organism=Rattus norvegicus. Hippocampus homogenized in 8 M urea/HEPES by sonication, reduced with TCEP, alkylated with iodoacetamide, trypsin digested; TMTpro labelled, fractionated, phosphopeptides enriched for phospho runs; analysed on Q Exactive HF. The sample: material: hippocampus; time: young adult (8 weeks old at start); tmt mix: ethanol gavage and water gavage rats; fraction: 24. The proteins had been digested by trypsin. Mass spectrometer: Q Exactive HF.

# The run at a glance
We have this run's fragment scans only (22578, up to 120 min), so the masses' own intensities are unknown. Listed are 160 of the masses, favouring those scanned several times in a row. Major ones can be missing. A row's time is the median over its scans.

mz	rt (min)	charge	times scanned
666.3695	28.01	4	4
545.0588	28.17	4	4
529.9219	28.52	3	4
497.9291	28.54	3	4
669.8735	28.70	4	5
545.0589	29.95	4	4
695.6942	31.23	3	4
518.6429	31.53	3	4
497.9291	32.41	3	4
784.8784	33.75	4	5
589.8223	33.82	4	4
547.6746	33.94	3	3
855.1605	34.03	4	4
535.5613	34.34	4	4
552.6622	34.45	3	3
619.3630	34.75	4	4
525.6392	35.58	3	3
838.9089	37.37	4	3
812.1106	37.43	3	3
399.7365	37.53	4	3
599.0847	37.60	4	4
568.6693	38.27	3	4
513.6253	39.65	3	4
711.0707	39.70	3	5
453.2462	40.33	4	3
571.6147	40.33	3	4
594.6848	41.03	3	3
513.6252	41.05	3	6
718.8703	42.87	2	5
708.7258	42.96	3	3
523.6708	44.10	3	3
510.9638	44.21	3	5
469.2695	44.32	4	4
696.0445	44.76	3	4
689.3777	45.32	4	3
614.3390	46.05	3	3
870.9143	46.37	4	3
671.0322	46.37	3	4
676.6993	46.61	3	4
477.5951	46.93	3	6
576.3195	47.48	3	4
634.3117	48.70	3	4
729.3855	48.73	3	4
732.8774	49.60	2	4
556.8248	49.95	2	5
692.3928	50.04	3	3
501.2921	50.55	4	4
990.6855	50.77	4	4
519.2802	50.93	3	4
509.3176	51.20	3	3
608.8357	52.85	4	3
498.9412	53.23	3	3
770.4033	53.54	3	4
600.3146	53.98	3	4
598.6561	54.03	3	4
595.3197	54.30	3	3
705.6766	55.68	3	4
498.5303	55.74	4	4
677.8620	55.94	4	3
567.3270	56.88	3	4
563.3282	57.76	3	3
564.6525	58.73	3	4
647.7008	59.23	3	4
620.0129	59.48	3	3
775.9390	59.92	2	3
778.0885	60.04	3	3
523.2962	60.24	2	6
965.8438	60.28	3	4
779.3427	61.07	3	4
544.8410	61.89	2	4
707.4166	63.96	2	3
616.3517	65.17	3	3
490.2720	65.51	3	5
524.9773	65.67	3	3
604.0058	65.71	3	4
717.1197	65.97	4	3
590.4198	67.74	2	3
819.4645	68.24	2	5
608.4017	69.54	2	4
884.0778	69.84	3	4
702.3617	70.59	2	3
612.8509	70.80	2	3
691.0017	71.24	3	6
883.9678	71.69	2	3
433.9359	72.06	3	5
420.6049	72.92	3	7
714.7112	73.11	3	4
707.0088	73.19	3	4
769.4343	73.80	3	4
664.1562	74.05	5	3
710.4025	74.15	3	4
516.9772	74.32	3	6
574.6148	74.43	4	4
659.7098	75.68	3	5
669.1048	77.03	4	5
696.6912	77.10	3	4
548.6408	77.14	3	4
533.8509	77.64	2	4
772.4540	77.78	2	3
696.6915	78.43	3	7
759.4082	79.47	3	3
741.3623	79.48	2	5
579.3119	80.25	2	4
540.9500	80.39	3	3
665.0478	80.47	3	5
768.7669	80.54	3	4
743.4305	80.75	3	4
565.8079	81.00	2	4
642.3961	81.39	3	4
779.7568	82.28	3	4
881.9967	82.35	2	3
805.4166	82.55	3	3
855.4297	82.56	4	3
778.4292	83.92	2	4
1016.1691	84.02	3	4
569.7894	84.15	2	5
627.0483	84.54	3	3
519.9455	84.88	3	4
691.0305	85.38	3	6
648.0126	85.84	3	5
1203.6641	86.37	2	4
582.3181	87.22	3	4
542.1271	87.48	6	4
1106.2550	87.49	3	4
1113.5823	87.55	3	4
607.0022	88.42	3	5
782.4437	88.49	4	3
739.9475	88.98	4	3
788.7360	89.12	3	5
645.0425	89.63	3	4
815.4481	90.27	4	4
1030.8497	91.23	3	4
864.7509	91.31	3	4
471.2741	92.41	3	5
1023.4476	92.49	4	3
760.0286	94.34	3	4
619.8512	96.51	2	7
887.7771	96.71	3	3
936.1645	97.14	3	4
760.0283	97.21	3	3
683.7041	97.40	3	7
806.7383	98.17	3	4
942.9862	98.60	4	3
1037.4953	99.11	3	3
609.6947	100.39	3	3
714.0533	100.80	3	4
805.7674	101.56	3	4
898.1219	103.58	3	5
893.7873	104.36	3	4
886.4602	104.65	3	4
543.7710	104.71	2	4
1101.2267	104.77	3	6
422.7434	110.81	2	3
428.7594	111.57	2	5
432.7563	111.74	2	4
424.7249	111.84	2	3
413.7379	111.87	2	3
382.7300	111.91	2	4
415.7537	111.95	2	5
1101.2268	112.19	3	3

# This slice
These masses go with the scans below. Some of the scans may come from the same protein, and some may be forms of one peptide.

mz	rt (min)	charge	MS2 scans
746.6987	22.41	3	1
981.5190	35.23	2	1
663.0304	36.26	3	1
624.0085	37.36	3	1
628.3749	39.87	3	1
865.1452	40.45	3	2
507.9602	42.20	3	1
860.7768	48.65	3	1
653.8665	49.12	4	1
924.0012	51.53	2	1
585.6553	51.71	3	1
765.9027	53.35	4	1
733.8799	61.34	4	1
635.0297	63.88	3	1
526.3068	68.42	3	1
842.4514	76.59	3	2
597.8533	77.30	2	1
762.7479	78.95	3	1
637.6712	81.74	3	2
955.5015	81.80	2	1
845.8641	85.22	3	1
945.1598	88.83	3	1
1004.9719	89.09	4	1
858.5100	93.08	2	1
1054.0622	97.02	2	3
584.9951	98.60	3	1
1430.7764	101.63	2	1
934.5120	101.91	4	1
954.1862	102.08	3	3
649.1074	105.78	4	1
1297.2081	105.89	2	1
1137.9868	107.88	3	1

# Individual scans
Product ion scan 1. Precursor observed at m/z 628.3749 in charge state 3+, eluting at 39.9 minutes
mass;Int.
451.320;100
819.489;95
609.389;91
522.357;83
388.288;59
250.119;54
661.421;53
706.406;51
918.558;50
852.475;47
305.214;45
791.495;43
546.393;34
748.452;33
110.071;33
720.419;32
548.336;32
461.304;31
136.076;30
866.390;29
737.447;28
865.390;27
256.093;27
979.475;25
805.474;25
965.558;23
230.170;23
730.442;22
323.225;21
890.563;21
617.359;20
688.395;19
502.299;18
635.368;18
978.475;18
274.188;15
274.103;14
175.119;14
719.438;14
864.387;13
ID: LK(tmtpro)DSAVLDQSAK(tmtpro)
Certainty: 0.99
Competing matches: none
Protein: Rab11 family-interacting protein 5 (Rab11fip5, A0A0G2K1W1)
Peak assignments: [(451.320, "y1"), (819.489, "b5"), (609.389, "y3"), (522.357, "y2"), (661.421, "b3"), (706.406, "internal K(tmtpro)DSA"), (918.558, "b6"), (852.475, "y5"), (305.214, "whole tag"), (791.495, "a5"), (546.393, "b2"), (748.452, "b4"), (720.419, "y4-NH3"), (548.336, "internal K(tmtpro)D"), (737.447, "y4"), (256.093, "internal DSA-H2O"), (965.558, "y6"), (730.442, "b4-H2O"), (890.563, "a6"), (617.359, "internal K(tmtpro)DS-H2O"), (635.368, "internal K(tmtpro)DS"), (274.103, "internal DSA"), (719.438, "y4-H2O")]

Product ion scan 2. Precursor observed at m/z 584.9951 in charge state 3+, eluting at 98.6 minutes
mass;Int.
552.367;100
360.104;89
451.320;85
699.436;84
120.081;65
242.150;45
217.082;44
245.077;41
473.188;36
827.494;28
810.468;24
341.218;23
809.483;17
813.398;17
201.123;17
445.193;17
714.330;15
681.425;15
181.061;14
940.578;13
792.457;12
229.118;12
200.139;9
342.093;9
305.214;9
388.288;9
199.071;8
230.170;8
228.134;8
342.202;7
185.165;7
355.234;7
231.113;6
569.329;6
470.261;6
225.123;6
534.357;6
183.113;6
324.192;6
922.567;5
ID: DEDILQVLQFTK(tmtpro)
Certainty: 0.99
Competing matches: none
Protein: Rho GTPase-activating protein 21 (Arhgap21, A0A8I6GDA1)
Peak assignments: [(552.367, "y2"), (360.104, "b3"), (451.320, "y1"), (699.436, "y3"), (120.081, "imm(F)"), (242.150, "internal LQ"), (217.082, "a2"), (245.077, "b2"), (473.188, "b4"), (827.494, "y4"), (810.468, "y4-NH3"), (341.218, "y3-H2O^2"), (809.483, "y4-H2O"), (813.398, "b7"), (201.123, "internal DI-CO"), (445.193, "a4"), (714.330, "b6"), (681.425, "y3-H2O"), (940.578, "y5"), (229.118, "internal DI"), (200.139, "internal QV-CO"), (342.093, "b3-H2O"), (305.214, "whole tag"), (228.134, "internal QV"), (342.202, "internal DIL"), (355.234, "internal ILQ"), (470.261, "internal DILQ"), (534.357, "y2-H2O"), (922.567, "y5-H2O")]

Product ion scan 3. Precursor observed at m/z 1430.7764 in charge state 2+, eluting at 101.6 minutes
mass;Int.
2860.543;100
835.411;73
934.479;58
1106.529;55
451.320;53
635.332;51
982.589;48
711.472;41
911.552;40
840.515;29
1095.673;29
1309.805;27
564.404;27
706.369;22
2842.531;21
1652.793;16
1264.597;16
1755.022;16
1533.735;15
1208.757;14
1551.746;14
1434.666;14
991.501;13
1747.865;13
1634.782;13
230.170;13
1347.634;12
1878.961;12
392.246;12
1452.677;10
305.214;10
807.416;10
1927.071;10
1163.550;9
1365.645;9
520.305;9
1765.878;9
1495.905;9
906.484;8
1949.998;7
ID: (tmtpro)-SQDAEVGDGTTSVTLLAAEFLK(tmtpro)
Certainty: 0.99
Competing matches: none
Protein: T-complex protein 1 subunit eta (Cct7, A0A8I6AR12)
Peak assignments: [(2860.543, "precursor"), (835.411, "b5"), (934.479, "b6"), (1106.529, "b8"), (451.320, "y1"), (635.332, "b3"), (982.589, "y6"), (711.472, "y3"), (911.552, "y5"), (840.515, "y4"), (1095.673, "y7"), (1309.805, "y9"), (564.404, "y2"), (706.369, "b4"), (1652.793, "b14"), (1264.597, "b10"), (1755.022, "y14"), (1533.735, "b13-H2O"), (1208.757, "y8"), (1551.746, "b13"), (1434.666, "b12-H2O"), (991.501, "b7"), (1747.865, "b15-H2O"), (1634.782, "b14-H2O"), (1347.634, "b11-H2O"), (1878.961, "b16"), (392.246, "b1"), (1452.677, "b12"), (305.214, "whole tag"), (807.416, "a5"), (1927.071, "y16"), (1163.550, "b9"), (1365.645, "b11"), (520.305, "b2"), (1765.878, "b15"), (1495.905, "y11"), (906.484, "a6"), (1949.998, "b17")]

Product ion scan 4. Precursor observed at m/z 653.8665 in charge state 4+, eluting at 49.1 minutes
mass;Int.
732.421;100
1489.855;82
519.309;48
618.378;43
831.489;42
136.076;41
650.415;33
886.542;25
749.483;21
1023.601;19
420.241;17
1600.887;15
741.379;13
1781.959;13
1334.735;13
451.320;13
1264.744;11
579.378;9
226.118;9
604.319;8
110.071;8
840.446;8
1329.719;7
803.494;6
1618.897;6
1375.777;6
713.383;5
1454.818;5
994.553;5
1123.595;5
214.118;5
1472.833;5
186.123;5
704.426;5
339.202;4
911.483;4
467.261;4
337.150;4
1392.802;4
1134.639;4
ID: (tmtpro)-DVVNVYEPQLQHHVAQK(tmtpro)
Certainty: 0.99
Competing matches: none
Protein: UDP-N-acetylglucosamine pyrophosphorylase 1 (Uap1, D3ZF39)
Peak assignments: [(732.421, "b4"), (1489.855, "y10"), (519.309, "b2"), (618.378, "b3"), (831.489, "b5"), (136.076, "imm(Y)"), (650.415, "y3"), (886.542, "y5"), (749.483, "y4"), (1023.601, "y6"), (420.241, "b1"), (1600.887, "y11-H2O"), (741.379, "internal PQLQHH"), (1781.959, "y12"), (451.320, "y1"), (1264.744, "y8"), (579.378, "y2"), (226.118, "internal PQ"), (604.319, "internal PQLQH"), (110.071, "imm(H)"), (803.494, "a5"), (1618.897, "y11"), (1375.777, "y9-NH3"), (994.553, "b6"), (1123.595, "b7"), (214.118, "internal VN"), (1472.833, "y10-NH3"), (186.123, "internal VN-CO"), (704.426, "a4"), (339.202, "internal PQL"), (467.261, "internal PQLQ"), (1392.802, "y9"), (1134.639, "y7-NH3")]

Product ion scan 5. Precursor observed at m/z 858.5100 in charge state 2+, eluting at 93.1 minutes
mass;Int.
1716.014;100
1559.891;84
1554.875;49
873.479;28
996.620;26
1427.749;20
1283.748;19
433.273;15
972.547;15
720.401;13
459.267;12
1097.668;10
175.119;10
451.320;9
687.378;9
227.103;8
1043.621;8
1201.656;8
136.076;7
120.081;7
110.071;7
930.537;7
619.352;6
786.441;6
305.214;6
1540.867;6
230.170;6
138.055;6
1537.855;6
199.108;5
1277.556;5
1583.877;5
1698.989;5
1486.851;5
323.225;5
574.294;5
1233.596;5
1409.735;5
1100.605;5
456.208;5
ID: (tmtpro)-QWTPLIILANSR
Certainty: 0.99
Competing matches: none
Protein: Diacylglycerol kinase (Dgke, A0A096UWG9)
Peak assignments: [(1716.014, "precursor"), (996.620, "y9"), (1283.748, "y11"), (433.273, "b1"), (720.401, "b3"), (1097.668, "y10"), (175.119, "y1"), (1043.621, "b6"), (930.537, "b5"), (619.352, "b2"), (305.214, "whole tag")]

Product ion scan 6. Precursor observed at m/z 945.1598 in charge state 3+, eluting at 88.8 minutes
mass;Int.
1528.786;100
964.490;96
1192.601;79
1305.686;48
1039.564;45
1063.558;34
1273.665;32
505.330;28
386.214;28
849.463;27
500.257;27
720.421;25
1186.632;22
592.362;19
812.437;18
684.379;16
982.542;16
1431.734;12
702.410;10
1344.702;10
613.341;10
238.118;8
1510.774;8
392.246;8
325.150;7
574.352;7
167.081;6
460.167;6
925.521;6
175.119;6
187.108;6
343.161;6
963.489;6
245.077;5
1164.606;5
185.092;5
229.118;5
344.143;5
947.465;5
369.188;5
ID: (tmtpro)-SISQEDVELPSASFGGLQALNPNR
Certainty: 0.99
Competing matches: none
Protein: Family with sequence similarity 163, member B (Fam163b, D3Z988)
Peak assignments: [(1528.786, "y15"), (964.490, "b6"), (1192.601, "b8"), (1305.686, "b9"), (1039.564, "y10"), (1063.558, "b7"), (1273.665, "y12"), (505.330, "b2"), (386.214, "y3"), (849.463, "b5"), (500.257, "y4"), (720.421, "b4"), (1186.632, "y11"), (592.362, "b3"), (812.437, "y7"), (684.379, "y6"), (982.542, "y9"), (1431.734, "y14"), (702.410, "b4-H2O"), (1344.702, "y13"), (613.341, "y5"), (1510.774, "y15-H2O"), (392.246, "b1"), (574.352, "b3-H2O"), (167.081, "internal PS-H2O"), (460.167, "internal SQED"), (925.521, "y8"), (175.119, "y1"), (343.161, "internal PSAS"), (245.077, "internal ED"), (1164.606, "a8"), (185.092, "internal PS"), (229.118, "internal VE"), (344.143, "internal EDV"), (947.465, "b6-NH3"), (369.188, "y3-NH3")]

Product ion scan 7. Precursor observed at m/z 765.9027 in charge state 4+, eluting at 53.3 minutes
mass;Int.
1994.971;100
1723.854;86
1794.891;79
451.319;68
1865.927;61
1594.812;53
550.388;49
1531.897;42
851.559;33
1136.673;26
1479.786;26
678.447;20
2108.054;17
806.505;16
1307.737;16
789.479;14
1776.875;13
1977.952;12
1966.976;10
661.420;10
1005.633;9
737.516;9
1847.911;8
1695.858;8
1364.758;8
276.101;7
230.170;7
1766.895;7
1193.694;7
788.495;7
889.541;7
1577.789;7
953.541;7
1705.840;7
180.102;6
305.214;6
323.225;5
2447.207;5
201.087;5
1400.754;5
ID: (tmtpro)-K(tmtpro)NPGMGNGDDEAAELM(ox)QQVK(tmtpro)
Certainty: 0.99
Competing matches: none
Protein: Microtubule-associated protein RP/EB family member 1 (Mapre1, Q66HR2)
Peak assignments: [(1994.971, "b14"), (1723.854, "b11"), (1794.891, "b12"), (451.319, "y1"), (1865.927, "b13"), (1594.812, "b10"), (550.388, "y2"), (851.559, "b2"), (1136.673, "b5"), (1479.786, "b9"), (678.447, "y3"), (2108.054, "b15"), (806.505, "y4"), (1307.737, "b7"), (789.479, "y4-NH3"), (1776.875, "b12-H2O"), (1977.952, "b14-NH3"), (1966.976, "a14"), (661.420, "y3-NH3"), (1005.633, "b4"), (737.516, "b1"), (1847.911, "b13-H2O"), (1695.858, "a11"), (1364.758, "b8"), (276.101, "internal M(ox)Q"), (1766.895, "a12"), (1193.694, "b6"), (788.495, "y4-H2O"), (889.541, "y5-CH4SO"), (1577.789, "b10-NH3"), (953.541, "y5"), (1705.840, "b11-H2O"), (305.214, "whole tag"), (2447.207, "b18-CH4SO"), (201.087, "internal EA")]

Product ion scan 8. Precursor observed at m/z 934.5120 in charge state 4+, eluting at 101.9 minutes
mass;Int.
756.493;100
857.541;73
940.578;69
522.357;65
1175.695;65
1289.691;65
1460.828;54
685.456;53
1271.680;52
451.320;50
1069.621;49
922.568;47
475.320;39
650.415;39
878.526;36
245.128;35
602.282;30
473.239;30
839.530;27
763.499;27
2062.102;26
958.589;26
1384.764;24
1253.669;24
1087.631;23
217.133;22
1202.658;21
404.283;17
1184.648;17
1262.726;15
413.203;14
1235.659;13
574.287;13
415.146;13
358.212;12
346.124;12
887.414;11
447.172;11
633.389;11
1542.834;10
ID: (tmtpro)-VAPLATTEDSLASIPFIDEPTSPSIDLQAK(tmtpro)
Certainty: 0.99
Competing matches: none
Protein: a variant or close relative of Rho GTPase-activating protein 21 (Arhgap21, A0A8I6GDA1)
Peak assignments: [(756.493, "b5"), (857.541, "b6"), (940.578, "b7-H2O"), (522.357, "y2"), (1175.695, "y8"), (1289.691, "b10"), (1460.828, "y11"), (685.456, "b4"), (1271.680, "b10-H2O"), (451.320, "y1"), (1069.621, "b8-H2O"), (475.320, "b2"), (650.415, "y3"), (878.526, "y5"), (245.128, "internal PF"), (602.282, "internal PFIDE"), (473.239, "internal PFID"), (839.530, "b6-H2O"), (763.499, "y4"), (2062.102, "y16"), (958.589, "b7"), (1384.764, "b11-H2O"), (1087.631, "b8"), (217.133, "internal PF-CO"), (1202.658, "b9"), (404.283, "b1"), (1184.648, "b9-H2O"), (1262.726, "y9"), (413.203, "internal PSID"), (358.212, "internal IPF"), (346.124, "internal TED"), (447.172, "internal TTED"), (633.389, "y3-NH3"), (1542.834, "b13-H2O")]

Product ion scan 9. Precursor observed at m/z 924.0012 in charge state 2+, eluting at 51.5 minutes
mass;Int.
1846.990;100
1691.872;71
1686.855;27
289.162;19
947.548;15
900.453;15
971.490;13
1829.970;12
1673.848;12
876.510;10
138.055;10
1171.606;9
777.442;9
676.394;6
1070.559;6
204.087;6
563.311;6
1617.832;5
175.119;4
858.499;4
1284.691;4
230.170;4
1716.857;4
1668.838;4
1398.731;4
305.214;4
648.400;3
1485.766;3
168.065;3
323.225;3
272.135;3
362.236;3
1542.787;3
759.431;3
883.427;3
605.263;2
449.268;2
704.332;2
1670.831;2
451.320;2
ID: (tmtpro)-GSNLTVAPVVNSDNR
Certainty: 0.99
Competing matches: none
Protein: Rho GTPase-activating protein 21 (Arhgap21, A0A8I6GDA1)
Peak assignments: [(1846.990, "precursor"), (289.162, "y2"), (947.548, "b7"), (900.453, "y8"), (971.490, "y9"), (876.510, "b6"), (1171.606, "y11"), (777.442, "b5"), (676.394, "b4"), (1070.559, "y10"), (563.311, "b3"), (175.119, "y1"), (858.499, "b6-H2O"), (1284.691, "y12"), (1398.731, "y13"), (305.214, "whole tag"), (648.400, "a4"), (1485.766, "y14"), (272.135, "y2-NH3"), (362.236, "b1"), (759.431, "b5-H2O"), (883.427, "y8-NH3"), (605.263, "y5"), (449.268, "b2"), (704.332, "y6")]

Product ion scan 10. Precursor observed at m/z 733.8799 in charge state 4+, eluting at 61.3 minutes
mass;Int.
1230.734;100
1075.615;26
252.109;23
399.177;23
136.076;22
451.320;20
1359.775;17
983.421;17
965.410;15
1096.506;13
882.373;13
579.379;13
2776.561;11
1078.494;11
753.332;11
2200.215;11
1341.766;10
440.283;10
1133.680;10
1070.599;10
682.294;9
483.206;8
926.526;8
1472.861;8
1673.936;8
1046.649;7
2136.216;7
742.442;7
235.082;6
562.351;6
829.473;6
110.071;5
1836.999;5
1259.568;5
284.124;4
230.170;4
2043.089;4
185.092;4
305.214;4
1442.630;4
ID: (tmtpro)-NHFPGEAETLYNSLEPSYQK(tmtpro)
Certainty: 0.90
Competing matches: none
Protein: CLIP-associating protein 2 (Clasp2, Q99JD4)
Peak assignments: [(136.076, "imm(Y)"), (451.320, "y1"), (579.379, "y2"), (926.526, "y5"), (742.442, "y3"), (562.351, "y2-NH3"), (829.473, "y4"), (110.071, "imm(H)"), (305.214, "whole tag")]

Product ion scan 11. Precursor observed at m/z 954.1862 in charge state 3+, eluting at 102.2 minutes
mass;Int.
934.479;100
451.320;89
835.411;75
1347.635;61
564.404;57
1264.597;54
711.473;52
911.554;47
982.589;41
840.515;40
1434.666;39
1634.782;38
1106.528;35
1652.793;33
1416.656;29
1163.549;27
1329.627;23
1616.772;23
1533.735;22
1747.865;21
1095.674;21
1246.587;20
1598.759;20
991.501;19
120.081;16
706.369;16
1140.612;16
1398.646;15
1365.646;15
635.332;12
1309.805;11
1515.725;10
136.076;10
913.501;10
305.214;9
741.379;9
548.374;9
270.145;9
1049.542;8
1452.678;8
The same neutral mass as scan 3, at another charge. The peaks in common include scan 3's y1, y2, y3, y4, y5, y6, y7 and y9.
ID: (tmtpro)-SQDAEVGDGTTSVTLLAAEFLK(tmtpro)
Certainty: 0.99
Competing matches: none
Protein: T-complex protein 1 subunit eta (Cct7, A0A8I6AR12)
Peak assignments: [(934.479, "b6"), (451.320, "y1"), (835.411, "b5"), (1347.635, "b11-H2O"), (564.404, "y2"), (1264.597, "b10"), (711.473, "y3"), (911.554, "y5"), (982.589, "y6"), (840.515, "y4"), (1434.666, "b12-H2O"), (1634.782, "b14-H2O"), (1106.528, "b8"), (1652.793, "b14"), (1163.549, "b9"), (1533.735, "b13-H2O"), (1747.865, "b15-H2O"), (1095.674, "y7"), (1246.587, "b10-H2O"), (991.501, "b7"), (120.081, "imm(F)"), (706.369, "b4"), (1365.646, "b11"), (635.332, "b3"), (1309.805, "y9"), (305.214, "whole tag"), (1452.678, "b12")]

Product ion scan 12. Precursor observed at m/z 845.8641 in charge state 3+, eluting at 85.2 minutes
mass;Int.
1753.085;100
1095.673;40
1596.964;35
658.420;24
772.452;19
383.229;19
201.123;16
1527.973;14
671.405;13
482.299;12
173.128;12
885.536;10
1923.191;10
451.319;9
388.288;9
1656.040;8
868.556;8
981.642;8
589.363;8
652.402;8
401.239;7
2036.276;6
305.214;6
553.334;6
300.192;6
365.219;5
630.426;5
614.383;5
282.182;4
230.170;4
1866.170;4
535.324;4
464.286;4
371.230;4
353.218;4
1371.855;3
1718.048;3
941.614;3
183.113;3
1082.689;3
ID: SLVTVLGIPQK(tmtpro)PIITGYK(tmtpro)
Certainty: 0.99
Competing matches: none
Protein: Cell adhesion molecule 3 (Cadm3, Q1WIM3)
Peak assignments: [(1753.085, "y10"), (1095.673, "y7"), (658.420, "internal PQK(tmtpro)"), (772.452, "y4"), (383.229, "b4-H2O"), (201.123, "b2"), (1527.973, "y8"), (671.405, "y3"), (482.299, "b5-H2O"), (173.128, "a2"), (885.536, "y5"), (1923.191, "y12"), (451.319, "y1"), (1656.040, "y9"), (868.556, "internal PQK(tmtpro)PI"), (981.642, "internal PQK(tmtpro)PII"), (652.402, "b7-H2O"), (401.239, "b4"), (2036.276, "y13"), (305.214, "whole tag"), (300.192, "b3"), (614.383, "y2"), (282.182, "b3-H2O"), (1866.170, "y11"), (371.230, "internal TVLG"), (183.113, "b2-H2O")]

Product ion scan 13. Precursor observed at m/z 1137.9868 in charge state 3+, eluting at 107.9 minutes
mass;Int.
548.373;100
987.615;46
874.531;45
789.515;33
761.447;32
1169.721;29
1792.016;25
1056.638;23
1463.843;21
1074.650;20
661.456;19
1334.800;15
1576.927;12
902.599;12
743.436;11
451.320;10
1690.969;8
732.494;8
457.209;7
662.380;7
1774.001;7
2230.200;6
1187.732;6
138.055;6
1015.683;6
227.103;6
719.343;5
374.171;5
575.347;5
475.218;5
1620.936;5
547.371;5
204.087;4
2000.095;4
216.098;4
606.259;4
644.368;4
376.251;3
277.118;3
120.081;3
ID: (tmtpro)-AAQSVLISLFELNTPEFTMLLGALPK(tmtpro)
Certainty: 0.99
Competing matches: none
Protein: CLIP-associating protein 2 (Clasp2, Q99JD4)
Peak assignments: [(548.373, "y2"), (987.615, "b7"), (874.531, "b6"), (789.515, "y5"), (761.447, "b5"), (1169.721, "b9-H2O"), (1792.016, "b14"), (1056.638, "b8-H2O"), (1463.843, "b11"), (1074.650, "b8"), (661.456, "y3"), (1334.800, "b10"), (1576.927, "b12"), (902.599, "y6"), (743.436, "b5-H2O"), (451.320, "y1"), (1690.969, "b13"), (732.494, "y4"), (662.380, "b4"), (1774.001, "b14-H2O"), (1187.732, "b9"), (1015.683, "y7"), (227.103, "internal PE"), (719.343, "internal PEFTML"), (374.171, "internal PEF"), (575.347, "b3"), (475.218, "internal TPEF"), (1620.936, "y12"), (2000.095, "b16-H2O"), (216.098, "internal QS"), (606.259, "internal PEFTM"), (644.368, "b4-H2O"), (376.251, "b1"), (277.118, "internal FE"), (120.081, "imm(F)")]

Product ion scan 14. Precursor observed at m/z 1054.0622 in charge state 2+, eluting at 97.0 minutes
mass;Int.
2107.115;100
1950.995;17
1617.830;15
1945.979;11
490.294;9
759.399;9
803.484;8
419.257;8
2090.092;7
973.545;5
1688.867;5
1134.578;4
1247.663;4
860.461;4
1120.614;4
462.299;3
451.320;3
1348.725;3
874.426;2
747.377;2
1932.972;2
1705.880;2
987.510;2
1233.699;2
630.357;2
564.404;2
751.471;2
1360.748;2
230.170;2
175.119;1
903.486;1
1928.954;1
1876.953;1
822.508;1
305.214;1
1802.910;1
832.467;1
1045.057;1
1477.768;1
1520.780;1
ID: (tmtpro)-NAPC(cam)ILFIDEIDAVGR
Certainty: 0.99
Competing matches: none
Protein: AFG3 like matrix AAA peptidase subunit 2 (Afg3l2, F1LN92)
Peak assignments: [(2107.115, "precursor"), (1617.830, "y14"), (490.294, "b2"), (759.399, "y7"), (419.257, "b1"), (973.545, "b6"), (1688.867, "y15"), (1134.578, "y10"), (1247.663, "y11"), (860.461, "b5"), (1120.614, "b7"), (462.299, "a2"), (1348.725, "b9"), (874.426, "y8"), (747.377, "b4"), (1705.880, "b12"), (987.510, "y9"), (1233.699, "b8"), (630.357, "y6"), (1360.748, "y12"), (175.119, "y1"), (305.214, "whole tag"), (832.467, "a5"), (1045.057, "precursor-H2O^2"), (1477.768, "b10"), (1520.780, "y13")]

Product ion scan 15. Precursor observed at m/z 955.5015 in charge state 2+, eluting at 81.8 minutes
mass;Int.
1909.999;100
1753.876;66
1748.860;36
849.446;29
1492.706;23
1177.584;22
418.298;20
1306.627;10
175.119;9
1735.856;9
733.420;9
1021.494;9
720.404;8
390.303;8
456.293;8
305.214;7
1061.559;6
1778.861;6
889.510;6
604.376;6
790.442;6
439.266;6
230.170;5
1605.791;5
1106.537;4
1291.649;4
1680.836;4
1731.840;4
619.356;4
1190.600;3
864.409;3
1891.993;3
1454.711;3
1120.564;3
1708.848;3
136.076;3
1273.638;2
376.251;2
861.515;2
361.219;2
ID: (tmtpro)-LWEGVGDETYPLAR
Certainty: 0.99
Competing matches: none
Protein: Diacylglycerol kinase (Dgke, A0A096UWG9)
Peak assignments: [(1909.999, "precursor"), (849.446, "y7"), (1492.706, "y13"), (1177.584, "y11"), (418.298, "b1"), (1306.627, "y12"), (175.119, "y1"), (733.420, "b3"), (1021.494, "y9"), (720.404, "y6"), (390.303, "a1"), (456.293, "y4"), (305.214, "whole tag"), (1061.559, "b7"), (889.510, "b5"), (604.376, "b2"), (790.442, "b4"), (439.266, "y4-NH3"), (1291.649, "b9"), (619.356, "y5"), (1190.600, "b8"), (1454.711, "b10"), (1120.564, "y10"), (136.076, "imm(Y)"), (1273.638, "b9-H2O"), (861.515, "a5")]

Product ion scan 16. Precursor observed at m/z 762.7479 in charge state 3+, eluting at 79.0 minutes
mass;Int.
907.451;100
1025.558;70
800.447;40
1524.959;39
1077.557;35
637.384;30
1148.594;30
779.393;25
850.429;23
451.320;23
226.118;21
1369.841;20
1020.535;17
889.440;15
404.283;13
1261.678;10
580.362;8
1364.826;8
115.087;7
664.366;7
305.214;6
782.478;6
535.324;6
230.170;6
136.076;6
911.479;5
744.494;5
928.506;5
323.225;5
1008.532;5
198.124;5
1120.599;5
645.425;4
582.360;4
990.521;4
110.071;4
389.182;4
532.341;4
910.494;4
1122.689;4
ID: (tmtpro)-VMEDAGLGALPQYGEK(tmtpro)
Certainty: 0.99
Competing matches: none
Protein: BCL11 transcription factor B (Bcl11b, A0A0G2JTB3)
Peak assignments: [(907.451, "b6"), (1025.558, "y6"), (800.447, "y4"), (1077.557, "b8"), (637.384, "y3"), (1148.594, "b9"), (779.393, "b4"), (850.429, "b5"), (451.320, "y1"), (226.118, "internal PQ"), (1020.535, "b7"), (889.440, "b6-H2O"), (404.283, "b1"), (1261.678, "b10"), (580.362, "y2"), (664.366, "b3"), (305.214, "whole tag"), (535.324, "b2"), (136.076, "imm(Y)"), (911.479, "y5-NH3"), (928.506, "y5"), (1008.532, "y6-NH3"), (198.124, "internal PQ-CO"), (1120.599, "a9"), (389.182, "internal PQY"), (910.494, "y5-H2O")]

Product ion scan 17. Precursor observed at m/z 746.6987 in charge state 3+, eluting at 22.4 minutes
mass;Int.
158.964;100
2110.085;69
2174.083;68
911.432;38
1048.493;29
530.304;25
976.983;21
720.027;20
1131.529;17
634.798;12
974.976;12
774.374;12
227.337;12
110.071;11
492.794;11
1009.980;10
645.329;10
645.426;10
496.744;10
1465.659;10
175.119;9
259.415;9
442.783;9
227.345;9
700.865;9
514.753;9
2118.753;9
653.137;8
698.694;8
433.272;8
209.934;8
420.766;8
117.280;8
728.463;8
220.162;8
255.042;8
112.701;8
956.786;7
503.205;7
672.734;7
ID: (tmtpro)-QLVM(ox)NHM(ox)HHEDQQVR
Certainty: 0.99
Competing matches: none
Protein: V-type proton ATPase subunit H (Atp6v1h, A0A0G2K9J2)
Peak assignments: [(911.432, "y7"), (1048.493, "y8"), (530.304, "y4"), (1131.529, "y9-CH4SO"), (774.374, "y6"), (110.071, "imm(H)"), (645.329, "y5"), (645.426, "b3"), (175.119, "y1"), (433.272, "b1"), (728.463, "b4-CH4SO")]

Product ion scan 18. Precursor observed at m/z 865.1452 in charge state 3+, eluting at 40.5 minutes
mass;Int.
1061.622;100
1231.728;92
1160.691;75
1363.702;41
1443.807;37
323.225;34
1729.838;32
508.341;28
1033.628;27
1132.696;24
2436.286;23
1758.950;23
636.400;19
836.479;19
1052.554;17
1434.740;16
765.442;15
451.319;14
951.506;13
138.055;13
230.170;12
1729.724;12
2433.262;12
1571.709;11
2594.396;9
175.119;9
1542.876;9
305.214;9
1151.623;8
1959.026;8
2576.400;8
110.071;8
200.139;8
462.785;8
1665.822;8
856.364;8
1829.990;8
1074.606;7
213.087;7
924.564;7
ID: unassigned

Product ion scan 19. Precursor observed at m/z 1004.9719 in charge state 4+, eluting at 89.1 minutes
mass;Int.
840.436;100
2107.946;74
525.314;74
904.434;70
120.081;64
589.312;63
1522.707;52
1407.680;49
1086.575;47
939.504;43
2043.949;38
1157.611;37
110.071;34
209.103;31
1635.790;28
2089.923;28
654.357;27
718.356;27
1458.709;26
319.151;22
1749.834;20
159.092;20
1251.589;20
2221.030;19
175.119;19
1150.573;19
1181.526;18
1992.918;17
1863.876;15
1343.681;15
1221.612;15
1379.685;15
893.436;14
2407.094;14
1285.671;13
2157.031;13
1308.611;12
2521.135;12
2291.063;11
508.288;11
ID: (tmtpro)-HAQGGM(ox)WYGVDINNEDIADNFQAFVWEPAM(ox)VR
Certainty: 0.99
Competing matches: none
Protein: T-complex protein 1 subunit eta (Cct7, A0A8I6AR12)
Peak assignments: [(840.436, "y7-CH4SO"), (2107.946, "b16"), (525.314, "y5-CH4SO"), (904.434, "y7"), (120.081, "imm(F)"), (589.312, "y5"), (1522.707, "b11"), (1407.680, "b10"), (1086.575, "y9-CH4SO"), (939.504, "y8-CH4SO"), (2043.949, "b16-CH4SO"), (1157.611, "y10-CH4SO"), (110.071, "imm(H)"), (1635.790, "b12"), (2089.923, "b16-H2O"), (654.357, "y6-CH4SO"), (718.356, "y6"), (1458.709, "b11-CH4SO"), (1749.834, "b13"), (159.092, "imm(W)"), (1251.589, "b8"), (2221.030, "b17"), (175.119, "y1"), (1150.573, "y9"), (1992.918, "b15"), (1863.876, "b14"), (1343.681, "b10-CH4SO"), (1221.612, "y10"), (1379.685, "a10"), (2407.094, "b19"), (1285.671, "y11-CH4SO"), (2157.031, "b17-CH4SO"), (1308.611, "b9"), (2521.135, "b20")]

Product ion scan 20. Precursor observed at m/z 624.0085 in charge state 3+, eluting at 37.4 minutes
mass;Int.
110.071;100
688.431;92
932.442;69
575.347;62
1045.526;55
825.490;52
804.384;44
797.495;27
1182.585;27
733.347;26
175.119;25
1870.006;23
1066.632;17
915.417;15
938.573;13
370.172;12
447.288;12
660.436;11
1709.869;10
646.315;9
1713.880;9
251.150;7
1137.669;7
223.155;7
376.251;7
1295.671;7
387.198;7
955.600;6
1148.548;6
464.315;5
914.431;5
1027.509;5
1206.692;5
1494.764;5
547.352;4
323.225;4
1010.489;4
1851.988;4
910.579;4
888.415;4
ID: (tmtpro)-AAQLHLQASASTPDR
Certainty: 0.99
Competing matches: none
Protein: Rab11 family-interacting protein 5 (Rab11fip5, A0A0G2K1W1)
Peak assignments: [(110.071, "imm(H)"), (688.431, "b4"), (932.442, "y9"), (575.347, "b3"), (1045.526, "y10"), (825.490, "b5"), (804.384, "y8"), (797.495, "a5"), (1182.585, "y11"), (733.347, "y7"), (175.119, "y1"), (1870.006, "precursor"), (1066.632, "b7"), (915.417, "y9-NH3"), (938.573, "b6"), (370.172, "y3-NH3"), (447.288, "b2"), (660.436, "a4"), (646.315, "y6"), (251.150, "internal LH"), (1137.669, "b8"), (223.155, "internal LH-CO"), (376.251, "b1"), (1295.671, "y12"), (387.198, "y3"), (914.431, "y9-H2O"), (1027.509, "y10-H2O"), (1206.692, "b9-H2O"), (1494.764, "y14"), (547.352, "a3"), (910.579, "a6")]

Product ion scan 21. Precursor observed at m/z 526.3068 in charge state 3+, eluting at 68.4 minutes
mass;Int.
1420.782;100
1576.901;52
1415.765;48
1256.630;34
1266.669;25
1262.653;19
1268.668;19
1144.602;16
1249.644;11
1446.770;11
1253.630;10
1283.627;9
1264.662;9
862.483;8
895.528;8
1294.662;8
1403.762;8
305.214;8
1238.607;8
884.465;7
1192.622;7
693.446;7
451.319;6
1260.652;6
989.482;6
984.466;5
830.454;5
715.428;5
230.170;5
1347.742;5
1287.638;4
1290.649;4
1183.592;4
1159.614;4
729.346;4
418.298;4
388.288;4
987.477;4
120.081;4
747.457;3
ID: (tmtpro)-LTVEDLEK(tmtpro) with a sodium ion in place of a proton (+21.982 Da); the site is not settled
Certainty: 0.40
Competing matches: none
Protein: Microtubule-associated protein RP/EB family member 1 (Mapre1, Q66HR2), if the peptide is right
Peak assignments: [(1576.901, "precursor"), (305.214, "whole tag"), (884.465, "b5"), (693.446, "y3"), (451.319, "y1"), (830.454, "y4"), (1159.614, "y7"), (418.298, "b1"), (747.457, "b4")]

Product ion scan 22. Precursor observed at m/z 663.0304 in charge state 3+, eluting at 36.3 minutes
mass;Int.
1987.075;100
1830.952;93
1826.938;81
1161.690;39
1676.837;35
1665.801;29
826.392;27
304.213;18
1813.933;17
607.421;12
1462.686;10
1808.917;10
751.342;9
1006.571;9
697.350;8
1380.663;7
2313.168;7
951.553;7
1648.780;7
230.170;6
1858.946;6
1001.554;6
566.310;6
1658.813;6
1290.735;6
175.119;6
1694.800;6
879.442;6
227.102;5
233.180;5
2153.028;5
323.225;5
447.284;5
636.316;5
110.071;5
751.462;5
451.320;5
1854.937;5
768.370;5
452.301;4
ID: no reliable match

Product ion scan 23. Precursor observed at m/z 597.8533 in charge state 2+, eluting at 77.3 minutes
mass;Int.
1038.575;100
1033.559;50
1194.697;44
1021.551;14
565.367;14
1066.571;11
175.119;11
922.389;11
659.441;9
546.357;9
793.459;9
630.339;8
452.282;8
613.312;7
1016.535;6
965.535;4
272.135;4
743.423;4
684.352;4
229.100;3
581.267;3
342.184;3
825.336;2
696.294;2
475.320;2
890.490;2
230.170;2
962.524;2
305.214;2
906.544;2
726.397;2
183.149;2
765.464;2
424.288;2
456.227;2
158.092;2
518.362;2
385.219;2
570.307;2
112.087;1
ID: (tmtpro)-FLPMLNR
Certainty: 0.99
Competing matches: none
Protein: V-type proton ATPase subunit H (Atp6v1h, A0A0G2K9J2)
Peak assignments: [(1194.697, "precursor"), (565.367, "b2"), (175.119, "y1"), (793.459, "b4"), (630.339, "y5"), (452.282, "b1"), (613.312, "y5-NH3"), (272.135, "y2-NH3"), (743.423, "y6"), (305.214, "whole tag"), (906.544, "b5"), (726.397, "y6-NH3"), (765.464, "a4"), (424.288, "a1"), (158.092, "y1-NH3"), (385.219, "y3-NH3"), (112.087, "imm(R-NH3)")]

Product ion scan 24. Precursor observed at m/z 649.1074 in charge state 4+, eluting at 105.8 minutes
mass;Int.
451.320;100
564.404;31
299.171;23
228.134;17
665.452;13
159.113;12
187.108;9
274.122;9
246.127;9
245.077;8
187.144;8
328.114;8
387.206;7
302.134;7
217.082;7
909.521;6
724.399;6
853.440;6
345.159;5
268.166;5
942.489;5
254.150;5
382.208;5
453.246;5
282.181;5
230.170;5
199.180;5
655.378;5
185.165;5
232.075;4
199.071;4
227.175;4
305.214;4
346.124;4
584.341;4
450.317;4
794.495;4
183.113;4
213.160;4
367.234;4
ID: INALTAASEAAC(cam)LIVSVDETIK(tmtpro)
Certainty: 0.90
Competing matches: none
Protein: T-complex protein 1 subunit eta (Cct7, A0A8I6AR12)
Peak assignments: [(451.320, "y1"), (564.404, "y2"), (299.171, "b3"), (228.134, "b2"), (665.452, "y3"), (159.113, "internal VS-CO"), (187.108, "internal VS"), (274.122, "internal C(cam)L"), (246.127, "internal C(cam)L-CO"), (245.077, "internal DE"), (328.114, "internal DET-H2O"), (387.206, "internal C(cam)LI"), (302.134, "internal SVD"), (217.082, "internal SE"), (909.521, "y5"), (724.399, "b8-H2O"), (853.440, "b9-H2O"), (345.159, "internal AC(cam)L"), (942.489, "b10"), (199.180, "internal LI-CO"), (655.378, "b7"), (185.165, "internal IV-CO"), (232.075, "internal AC(cam)"), (199.071, "internal SE-H2O"), (227.175, "internal LI"), (305.214, "whole tag"), (346.124, "internal DET"), (584.341, "b6"), (794.495, "y4"), (213.160, "internal IV")]

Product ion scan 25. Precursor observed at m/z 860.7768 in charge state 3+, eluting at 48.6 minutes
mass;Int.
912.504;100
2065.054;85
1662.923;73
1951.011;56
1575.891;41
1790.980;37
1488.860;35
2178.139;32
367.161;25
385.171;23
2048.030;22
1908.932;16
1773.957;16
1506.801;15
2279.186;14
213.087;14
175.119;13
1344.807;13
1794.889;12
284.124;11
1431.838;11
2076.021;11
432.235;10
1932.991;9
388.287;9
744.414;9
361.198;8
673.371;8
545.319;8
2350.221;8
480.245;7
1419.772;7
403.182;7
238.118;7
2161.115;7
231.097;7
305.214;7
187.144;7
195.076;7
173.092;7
ID: ETATLNC(cam)QSSGSK(tmtpro)PAAQLAWR
Certainty: 0.99
Competing matches: none
Protein: Cell adhesion molecule 3 (Cadm3, Q1WIM3)
Peak assignments: [(912.504, "y8"), (2065.054, "y16"), (1662.923, "y13"), (1951.011, "y15"), (1575.891, "y12"), (1790.980, "y14"), (1488.860, "y11"), (2178.139, "y17"), (385.171, "b4-H2O"), (2048.030, "y16-NH3"), (1773.957, "y14-NH3"), (2279.186, "y18"), (213.087, "b2-H2O"), (175.119, "y1"), (1344.807, "y9"), (284.124, "b3-H2O"), (1431.838, "y10"), (432.235, "y3"), (1932.991, "y15-H2O"), (744.414, "y6"), (361.198, "y2"), (673.371, "y5"), (545.319, "y4"), (2350.221, "y19"), (403.182, "b4"), (2161.115, "y17-NH3"), (231.097, "b2"), (305.214, "whole tag"), (173.092, "internal TA")]

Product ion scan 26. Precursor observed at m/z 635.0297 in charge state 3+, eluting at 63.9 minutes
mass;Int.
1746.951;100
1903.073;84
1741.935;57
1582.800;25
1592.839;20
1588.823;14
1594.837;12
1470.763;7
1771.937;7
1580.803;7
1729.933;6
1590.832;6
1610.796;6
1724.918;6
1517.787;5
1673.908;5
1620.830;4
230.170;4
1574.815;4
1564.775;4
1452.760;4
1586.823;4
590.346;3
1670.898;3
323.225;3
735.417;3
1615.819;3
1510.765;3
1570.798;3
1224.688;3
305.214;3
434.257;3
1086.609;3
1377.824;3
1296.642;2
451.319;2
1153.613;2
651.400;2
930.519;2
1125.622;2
ID: no peptide assigned

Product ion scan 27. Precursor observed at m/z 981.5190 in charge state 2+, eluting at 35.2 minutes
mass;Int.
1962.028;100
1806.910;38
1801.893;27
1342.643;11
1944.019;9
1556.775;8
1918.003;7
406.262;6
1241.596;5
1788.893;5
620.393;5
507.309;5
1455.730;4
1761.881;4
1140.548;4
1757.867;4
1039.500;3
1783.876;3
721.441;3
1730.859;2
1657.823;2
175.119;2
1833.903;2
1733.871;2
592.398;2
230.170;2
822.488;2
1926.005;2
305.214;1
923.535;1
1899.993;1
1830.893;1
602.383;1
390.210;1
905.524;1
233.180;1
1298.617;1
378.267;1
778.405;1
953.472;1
ID: (tmtpro)-TTITTTSSSSTTVGSAR
Certainty: 0.99
Competing matches: none
Protein: Myeloid-associated differentiation marker (Myadm, Q6VBQ5)
Peak assignments: [(1962.028, "precursor"), (1342.643, "y14"), (1556.775, "y16"), (406.262, "b1"), (1241.596, "y13"), (620.393, "b3"), (507.309, "b2"), (1455.730, "y15"), (1140.548, "y12"), (1039.500, "y11"), (721.441, "b4"), (175.119, "y1"), (592.398, "a3"), (822.488, "b5"), (305.214, "whole tag"), (923.535, "b6"), (602.383, "b3-H2O"), (390.210, "y4"), (905.524, "b6-H2O"), (378.267, "a1"), (778.405, "y8")]

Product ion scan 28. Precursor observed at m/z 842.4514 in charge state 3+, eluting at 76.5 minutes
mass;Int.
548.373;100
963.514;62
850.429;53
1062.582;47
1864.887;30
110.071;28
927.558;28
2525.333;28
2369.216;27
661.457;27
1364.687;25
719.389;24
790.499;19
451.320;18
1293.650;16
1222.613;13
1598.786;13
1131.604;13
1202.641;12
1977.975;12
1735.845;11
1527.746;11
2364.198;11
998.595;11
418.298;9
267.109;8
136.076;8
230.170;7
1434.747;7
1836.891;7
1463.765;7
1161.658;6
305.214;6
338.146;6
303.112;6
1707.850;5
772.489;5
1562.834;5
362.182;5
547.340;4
ID: (tmtpro)-IEGDMIVC(cam)AAYAHELPK(tmtpro)
Certainty: 0.99
Competing matches: none
Protein: Large ribosomal subunit protein uL18 (Rpl5, P09895)
Peak assignments: [(548.373, "y2"), (963.514, "b6"), (850.429, "b5"), (1062.582, "b7"), (1864.887, "b14"), (110.071, "imm(H)"), (927.558, "y5"), (2525.333, "precursor"), (661.457, "y3"), (1364.687, "b10"), (719.389, "b4"), (790.499, "y4"), (451.320, "y1"), (1293.650, "b9"), (1222.613, "b8"), (1598.786, "b12"), (1977.975, "b15"), (1735.845, "b13"), (1527.746, "b11"), (998.595, "y6"), (418.298, "b1"), (267.109, "internal HE"), (136.076, "imm(Y)"), (1836.891, "a14"), (1463.765, "y10"), (1161.658, "y7"), (305.214, "whole tag"), (338.146, "internal AHE"), (303.112, "internal C(cam)AA"), (1707.850, "a13"), (772.489, "y4-H2O"), (1562.834, "y11"), (547.340, "b2")]

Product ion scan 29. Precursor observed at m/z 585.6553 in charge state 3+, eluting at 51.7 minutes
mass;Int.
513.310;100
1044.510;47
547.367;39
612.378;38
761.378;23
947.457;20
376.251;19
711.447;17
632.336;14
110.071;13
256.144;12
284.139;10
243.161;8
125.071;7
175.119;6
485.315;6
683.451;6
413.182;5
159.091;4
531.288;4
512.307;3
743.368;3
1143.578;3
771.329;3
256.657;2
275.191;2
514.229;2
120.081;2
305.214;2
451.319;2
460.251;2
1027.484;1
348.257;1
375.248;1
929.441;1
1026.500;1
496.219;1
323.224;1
ID: (tmtpro)-AHVVPWETAADVR
Certainty: 0.99
Competing matches: none
Protein: Phosphoethanolamine/phosphocholine phosphatase 1 (Phospho1, G3V6P4)
Peak assignments: [(513.310, "b2"), (1044.510, "y9"), (612.378, "b3"), (761.378, "y7"), (947.457, "y8"), (376.251, "b1"), (711.447, "b4"), (632.336, "y6"), (110.071, "imm(H)"), (256.144, "internal PW-CO"), (284.139, "internal PW"), (175.119, "y1"), (485.315, "a2"), (683.451, "a4"), (413.182, "internal PWE"), (159.091, "imm(W)"), (531.288, "y5"), (743.368, "y7-H2O"), (1143.578, "y10"), (514.229, "internal PWET"), (305.214, "whole tag"), (460.251, "y4"), (1027.484, "y9-NH3"), (348.257, "a1"), (929.441, "y8-H2O"), (1026.500, "y9-H2O")]

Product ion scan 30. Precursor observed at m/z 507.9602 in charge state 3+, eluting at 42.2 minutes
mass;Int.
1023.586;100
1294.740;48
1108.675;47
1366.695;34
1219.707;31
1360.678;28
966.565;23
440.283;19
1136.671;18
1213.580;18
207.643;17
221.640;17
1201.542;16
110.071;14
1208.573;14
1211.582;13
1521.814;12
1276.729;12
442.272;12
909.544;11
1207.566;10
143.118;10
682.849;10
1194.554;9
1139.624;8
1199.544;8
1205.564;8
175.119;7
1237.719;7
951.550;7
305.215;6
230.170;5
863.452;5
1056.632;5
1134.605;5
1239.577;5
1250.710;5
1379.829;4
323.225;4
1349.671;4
ID: unknown

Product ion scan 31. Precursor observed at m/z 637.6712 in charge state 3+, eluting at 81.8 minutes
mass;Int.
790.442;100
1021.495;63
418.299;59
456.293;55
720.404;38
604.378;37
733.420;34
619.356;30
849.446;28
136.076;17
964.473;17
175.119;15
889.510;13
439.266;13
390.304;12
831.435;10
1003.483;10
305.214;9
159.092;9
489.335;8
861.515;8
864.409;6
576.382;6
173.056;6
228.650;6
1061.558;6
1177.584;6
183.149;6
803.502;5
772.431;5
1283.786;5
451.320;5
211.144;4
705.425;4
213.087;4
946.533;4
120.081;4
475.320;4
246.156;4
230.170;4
ID: (tmtpro)-LWEGVGDETYPLAR at M+1
Certainty: 0.99
Competing matches: none
Protein: Diacylglycerol kinase (Dgke, A0A096UWG9)
Peak assignments: [(790.442, "b4"), (1021.495, "y9"), (418.299, "b1"), (456.293, "y4"), (720.404, "y6"), (604.378, "b2"), (733.420, "b3"), (619.356, "y5"), (849.446, "y7"), (136.076, "imm(Y)"), (964.473, "y8"), (175.119, "y1"), (889.510, "b5"), (439.266, "y4-NH3"), (390.304, "a1"), (831.435, "y7-H2O"), (1003.483, "y9-H2O"), (305.214, "whole tag"), (159.092, "imm(W)"), (861.515, "a5"), (576.382, "a2"), (173.056, "internal GD"), (228.650, "y4^2"), (1061.558, "b7"), (1177.584, "y11"), (183.149, "internal PL-CO"), (772.431, "b4-H2O"), (211.144, "internal PL"), (705.425, "a3"), (946.533, "b6"), (246.156, "y2")]

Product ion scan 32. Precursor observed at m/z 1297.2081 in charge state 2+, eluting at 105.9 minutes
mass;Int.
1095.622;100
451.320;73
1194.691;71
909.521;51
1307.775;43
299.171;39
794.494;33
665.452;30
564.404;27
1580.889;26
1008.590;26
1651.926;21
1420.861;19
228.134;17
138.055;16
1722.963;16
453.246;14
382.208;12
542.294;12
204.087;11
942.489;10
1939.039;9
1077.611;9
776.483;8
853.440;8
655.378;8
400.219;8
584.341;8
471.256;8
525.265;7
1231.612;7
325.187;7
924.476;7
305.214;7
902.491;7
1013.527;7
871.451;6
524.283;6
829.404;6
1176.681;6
The same neutral mass as scan 24, in a different charge state and at about the same time. Shared peaks include that scan's b6, b7, b10, y1, y2, y3, y4 and y5.
ID: INALTAASEAAC(cam)LIVSVDETIK(tmtpro)
Certainty: 0.95
Competing matches: none
Protein: T-complex protein 1 subunit eta (Cct7, A0A8I6AR12)
Peak assignments: [(1095.622, "y7"), (451.320, "y1"), (1194.691, "y8"), (909.521, "y5"), (1307.775, "y9"), (299.171, "b3"), (794.494, "y4"), (665.452, "y3"), (564.404, "y2"), (1580.889, "y11"), (1008.590, "y6"), (1651.926, "y12"), (1420.861, "y10"), (228.134, "b2"), (1722.963, "y13"), (942.489, "b10"), (1939.039, "y15"), (1077.611, "y7-H2O"), (776.483, "y4-H2O"), (853.440, "b9-H2O"), (655.378, "b7"), (400.219, "internal NALT"), (584.341, "b6"), (924.476, "b10-H2O"), (305.214, "whole tag"), (1013.527, "b11"), (871.451, "b9"), (1176.681, "y8-H2O")]

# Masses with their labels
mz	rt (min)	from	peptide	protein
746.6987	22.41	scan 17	(tmtpro)-QLVM(ox)NHM(ox)HHEDQQVR	Atp6v1h
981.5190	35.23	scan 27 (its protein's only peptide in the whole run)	(tmtpro)-TTITTTSSSSTTVGSAR	Myadm (rests on one peptide)
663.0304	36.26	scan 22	not assigned	-
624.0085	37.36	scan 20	(tmtpro)-AAQLHLQASASTPDR	Rab11fip5
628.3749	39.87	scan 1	LK(tmtpro)DSAVLDQSAK(tmtpro)	Rab11fip5
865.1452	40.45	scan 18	not assigned	-
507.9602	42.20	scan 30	not assigned	-
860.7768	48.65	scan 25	ETATLNC(cam)QSSGSK(tmtpro)PAAQLAWR	Cadm3
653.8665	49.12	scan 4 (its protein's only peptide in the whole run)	(tmtpro)-DVVNVYEPQLQHHVAQK(tmtpro)	Uap1 (rests on one peptide)
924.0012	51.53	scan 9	(tmtpro)-GSNLTVAPVVNSDNR	Arhgap21
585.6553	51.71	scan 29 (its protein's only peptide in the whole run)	(tmtpro)-AHVVPWETAADVR	Phospho1 (rests on one peptide)
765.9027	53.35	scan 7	(tmtpro)-K(tmtpro)NPGMGNGDDEAAELM(ox)QQVK(tmtpro)	Mapre1
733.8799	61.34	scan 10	(tmtpro)-NHFPGEAETLYNSLEPSYQK(tmtpro)	Clasp2
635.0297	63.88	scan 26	not assigned	-
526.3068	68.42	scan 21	(tmtpro)-LTVEDLEK(tmtpro) + a sodium ion in place of a proton (+21.982 Da) (site open) (only a guess)	Mapre1, if the peptide is right
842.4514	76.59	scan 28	(tmtpro)-IEGDMIVC(cam)AAYAHELPK(tmtpro)	Rpl5
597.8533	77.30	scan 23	(tmtpro)-FLPMLNR	Atp6v1h
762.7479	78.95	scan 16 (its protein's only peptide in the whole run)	(tmtpro)-VMEDAGLGALPQYGEK(tmtpro)	Bcl11b (rests on one peptide)
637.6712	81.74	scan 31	(tmtpro)-LWEGVGDETYPLAR at M+1	Dgke
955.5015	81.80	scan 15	(tmtpro)-LWEGVGDETYPLAR	Dgke
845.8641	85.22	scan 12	SLVTVLGIPQK(tmtpro)PIITGYK(tmtpro)	Cadm3
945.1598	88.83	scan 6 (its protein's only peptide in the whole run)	(tmtpro)-SISQEDVELPSASFGGLQALNPNR	Fam163b (rests on one peptide)
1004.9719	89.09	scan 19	(tmtpro)-HAQGGM(ox)WYGVDINNEDIADNFQAFVWEPAM(ox)VR	Cct7
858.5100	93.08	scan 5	(tmtpro)-QWTPLIILANSR	Dgke
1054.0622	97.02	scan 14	(tmtpro)-NAPC(cam)ILFIDEIDAVGR	Afg3l2
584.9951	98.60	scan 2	DEDILQVLQFTK(tmtpro)	Arhgap21
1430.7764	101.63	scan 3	(tmtpro)-SQDAEVGDGTTSVTLLAAEFLK(tmtpro)	Cct7
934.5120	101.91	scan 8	(tmtpro)-VAPLATTEDSLASIPFIDEPTSPSIDLQAK(tmtpro)	a variant or close relative of Arhgap21
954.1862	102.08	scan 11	(tmtpro)-SQDAEVGDGTTSVTLLAAEFLK(tmtpro)	Cct7
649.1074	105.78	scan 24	INALTAASEAAC(cam)LIVSVDETIK(tmtpro)	Cct7
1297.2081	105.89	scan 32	INALTAASEAAC(cam)LIVSVDETIK(tmtpro)	Cct7
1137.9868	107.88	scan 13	(tmtpro)-AAQSVLISLFELNTPEFTMLLGALPK(tmtpro)	Clasp2

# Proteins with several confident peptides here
- Scans 1 and 20: 2 peptides of Rab11 family-interacting protein 5 (Rab11fip5, A0A0G2K1W1). These scans cover residues 736-750 and 1249-1260 of its 1317 residues.
- Scans 2, 8 and 9: 3 peptides of Rho GTPase-activating protein 21 (Arhgap21, A0A8I6GDA1) or of its close relatives.
- Scans 3, 11, 19, 24 and 32: 3 peptides of T-complex protein 1 subunit eta (Cct7, A0A8I6AR12). These scans cover residues 85-106 and 468-521 of its 544 residues.
- Scans 5, 15 and 31: 2 peptides of Diacylglycerol kinase (Dgke, A0A096UWG9). These scans cover residues 214-225 and 456-469 of its 567 residues.
- Scans 10 and 13: 2 peptides of CLIP-associating protein 2 (Clasp2, Q99JD4). These scans cover residues 289-308 and 832-857 of its 1286 residues.
- Scans 12 and 25: 2 peptides of Cell adhesion molecule 3 (Cadm3, Q1WIM3). These scans cover residues 120-137 and 144-164 of its 396 residues.
- Scans 17 and 23: 2 peptides of V-type proton ATPase subunit H (Atp6v1h, A0A0G2K9J2). These scans cover residues 126-132 and 435-449 of its 483 residues.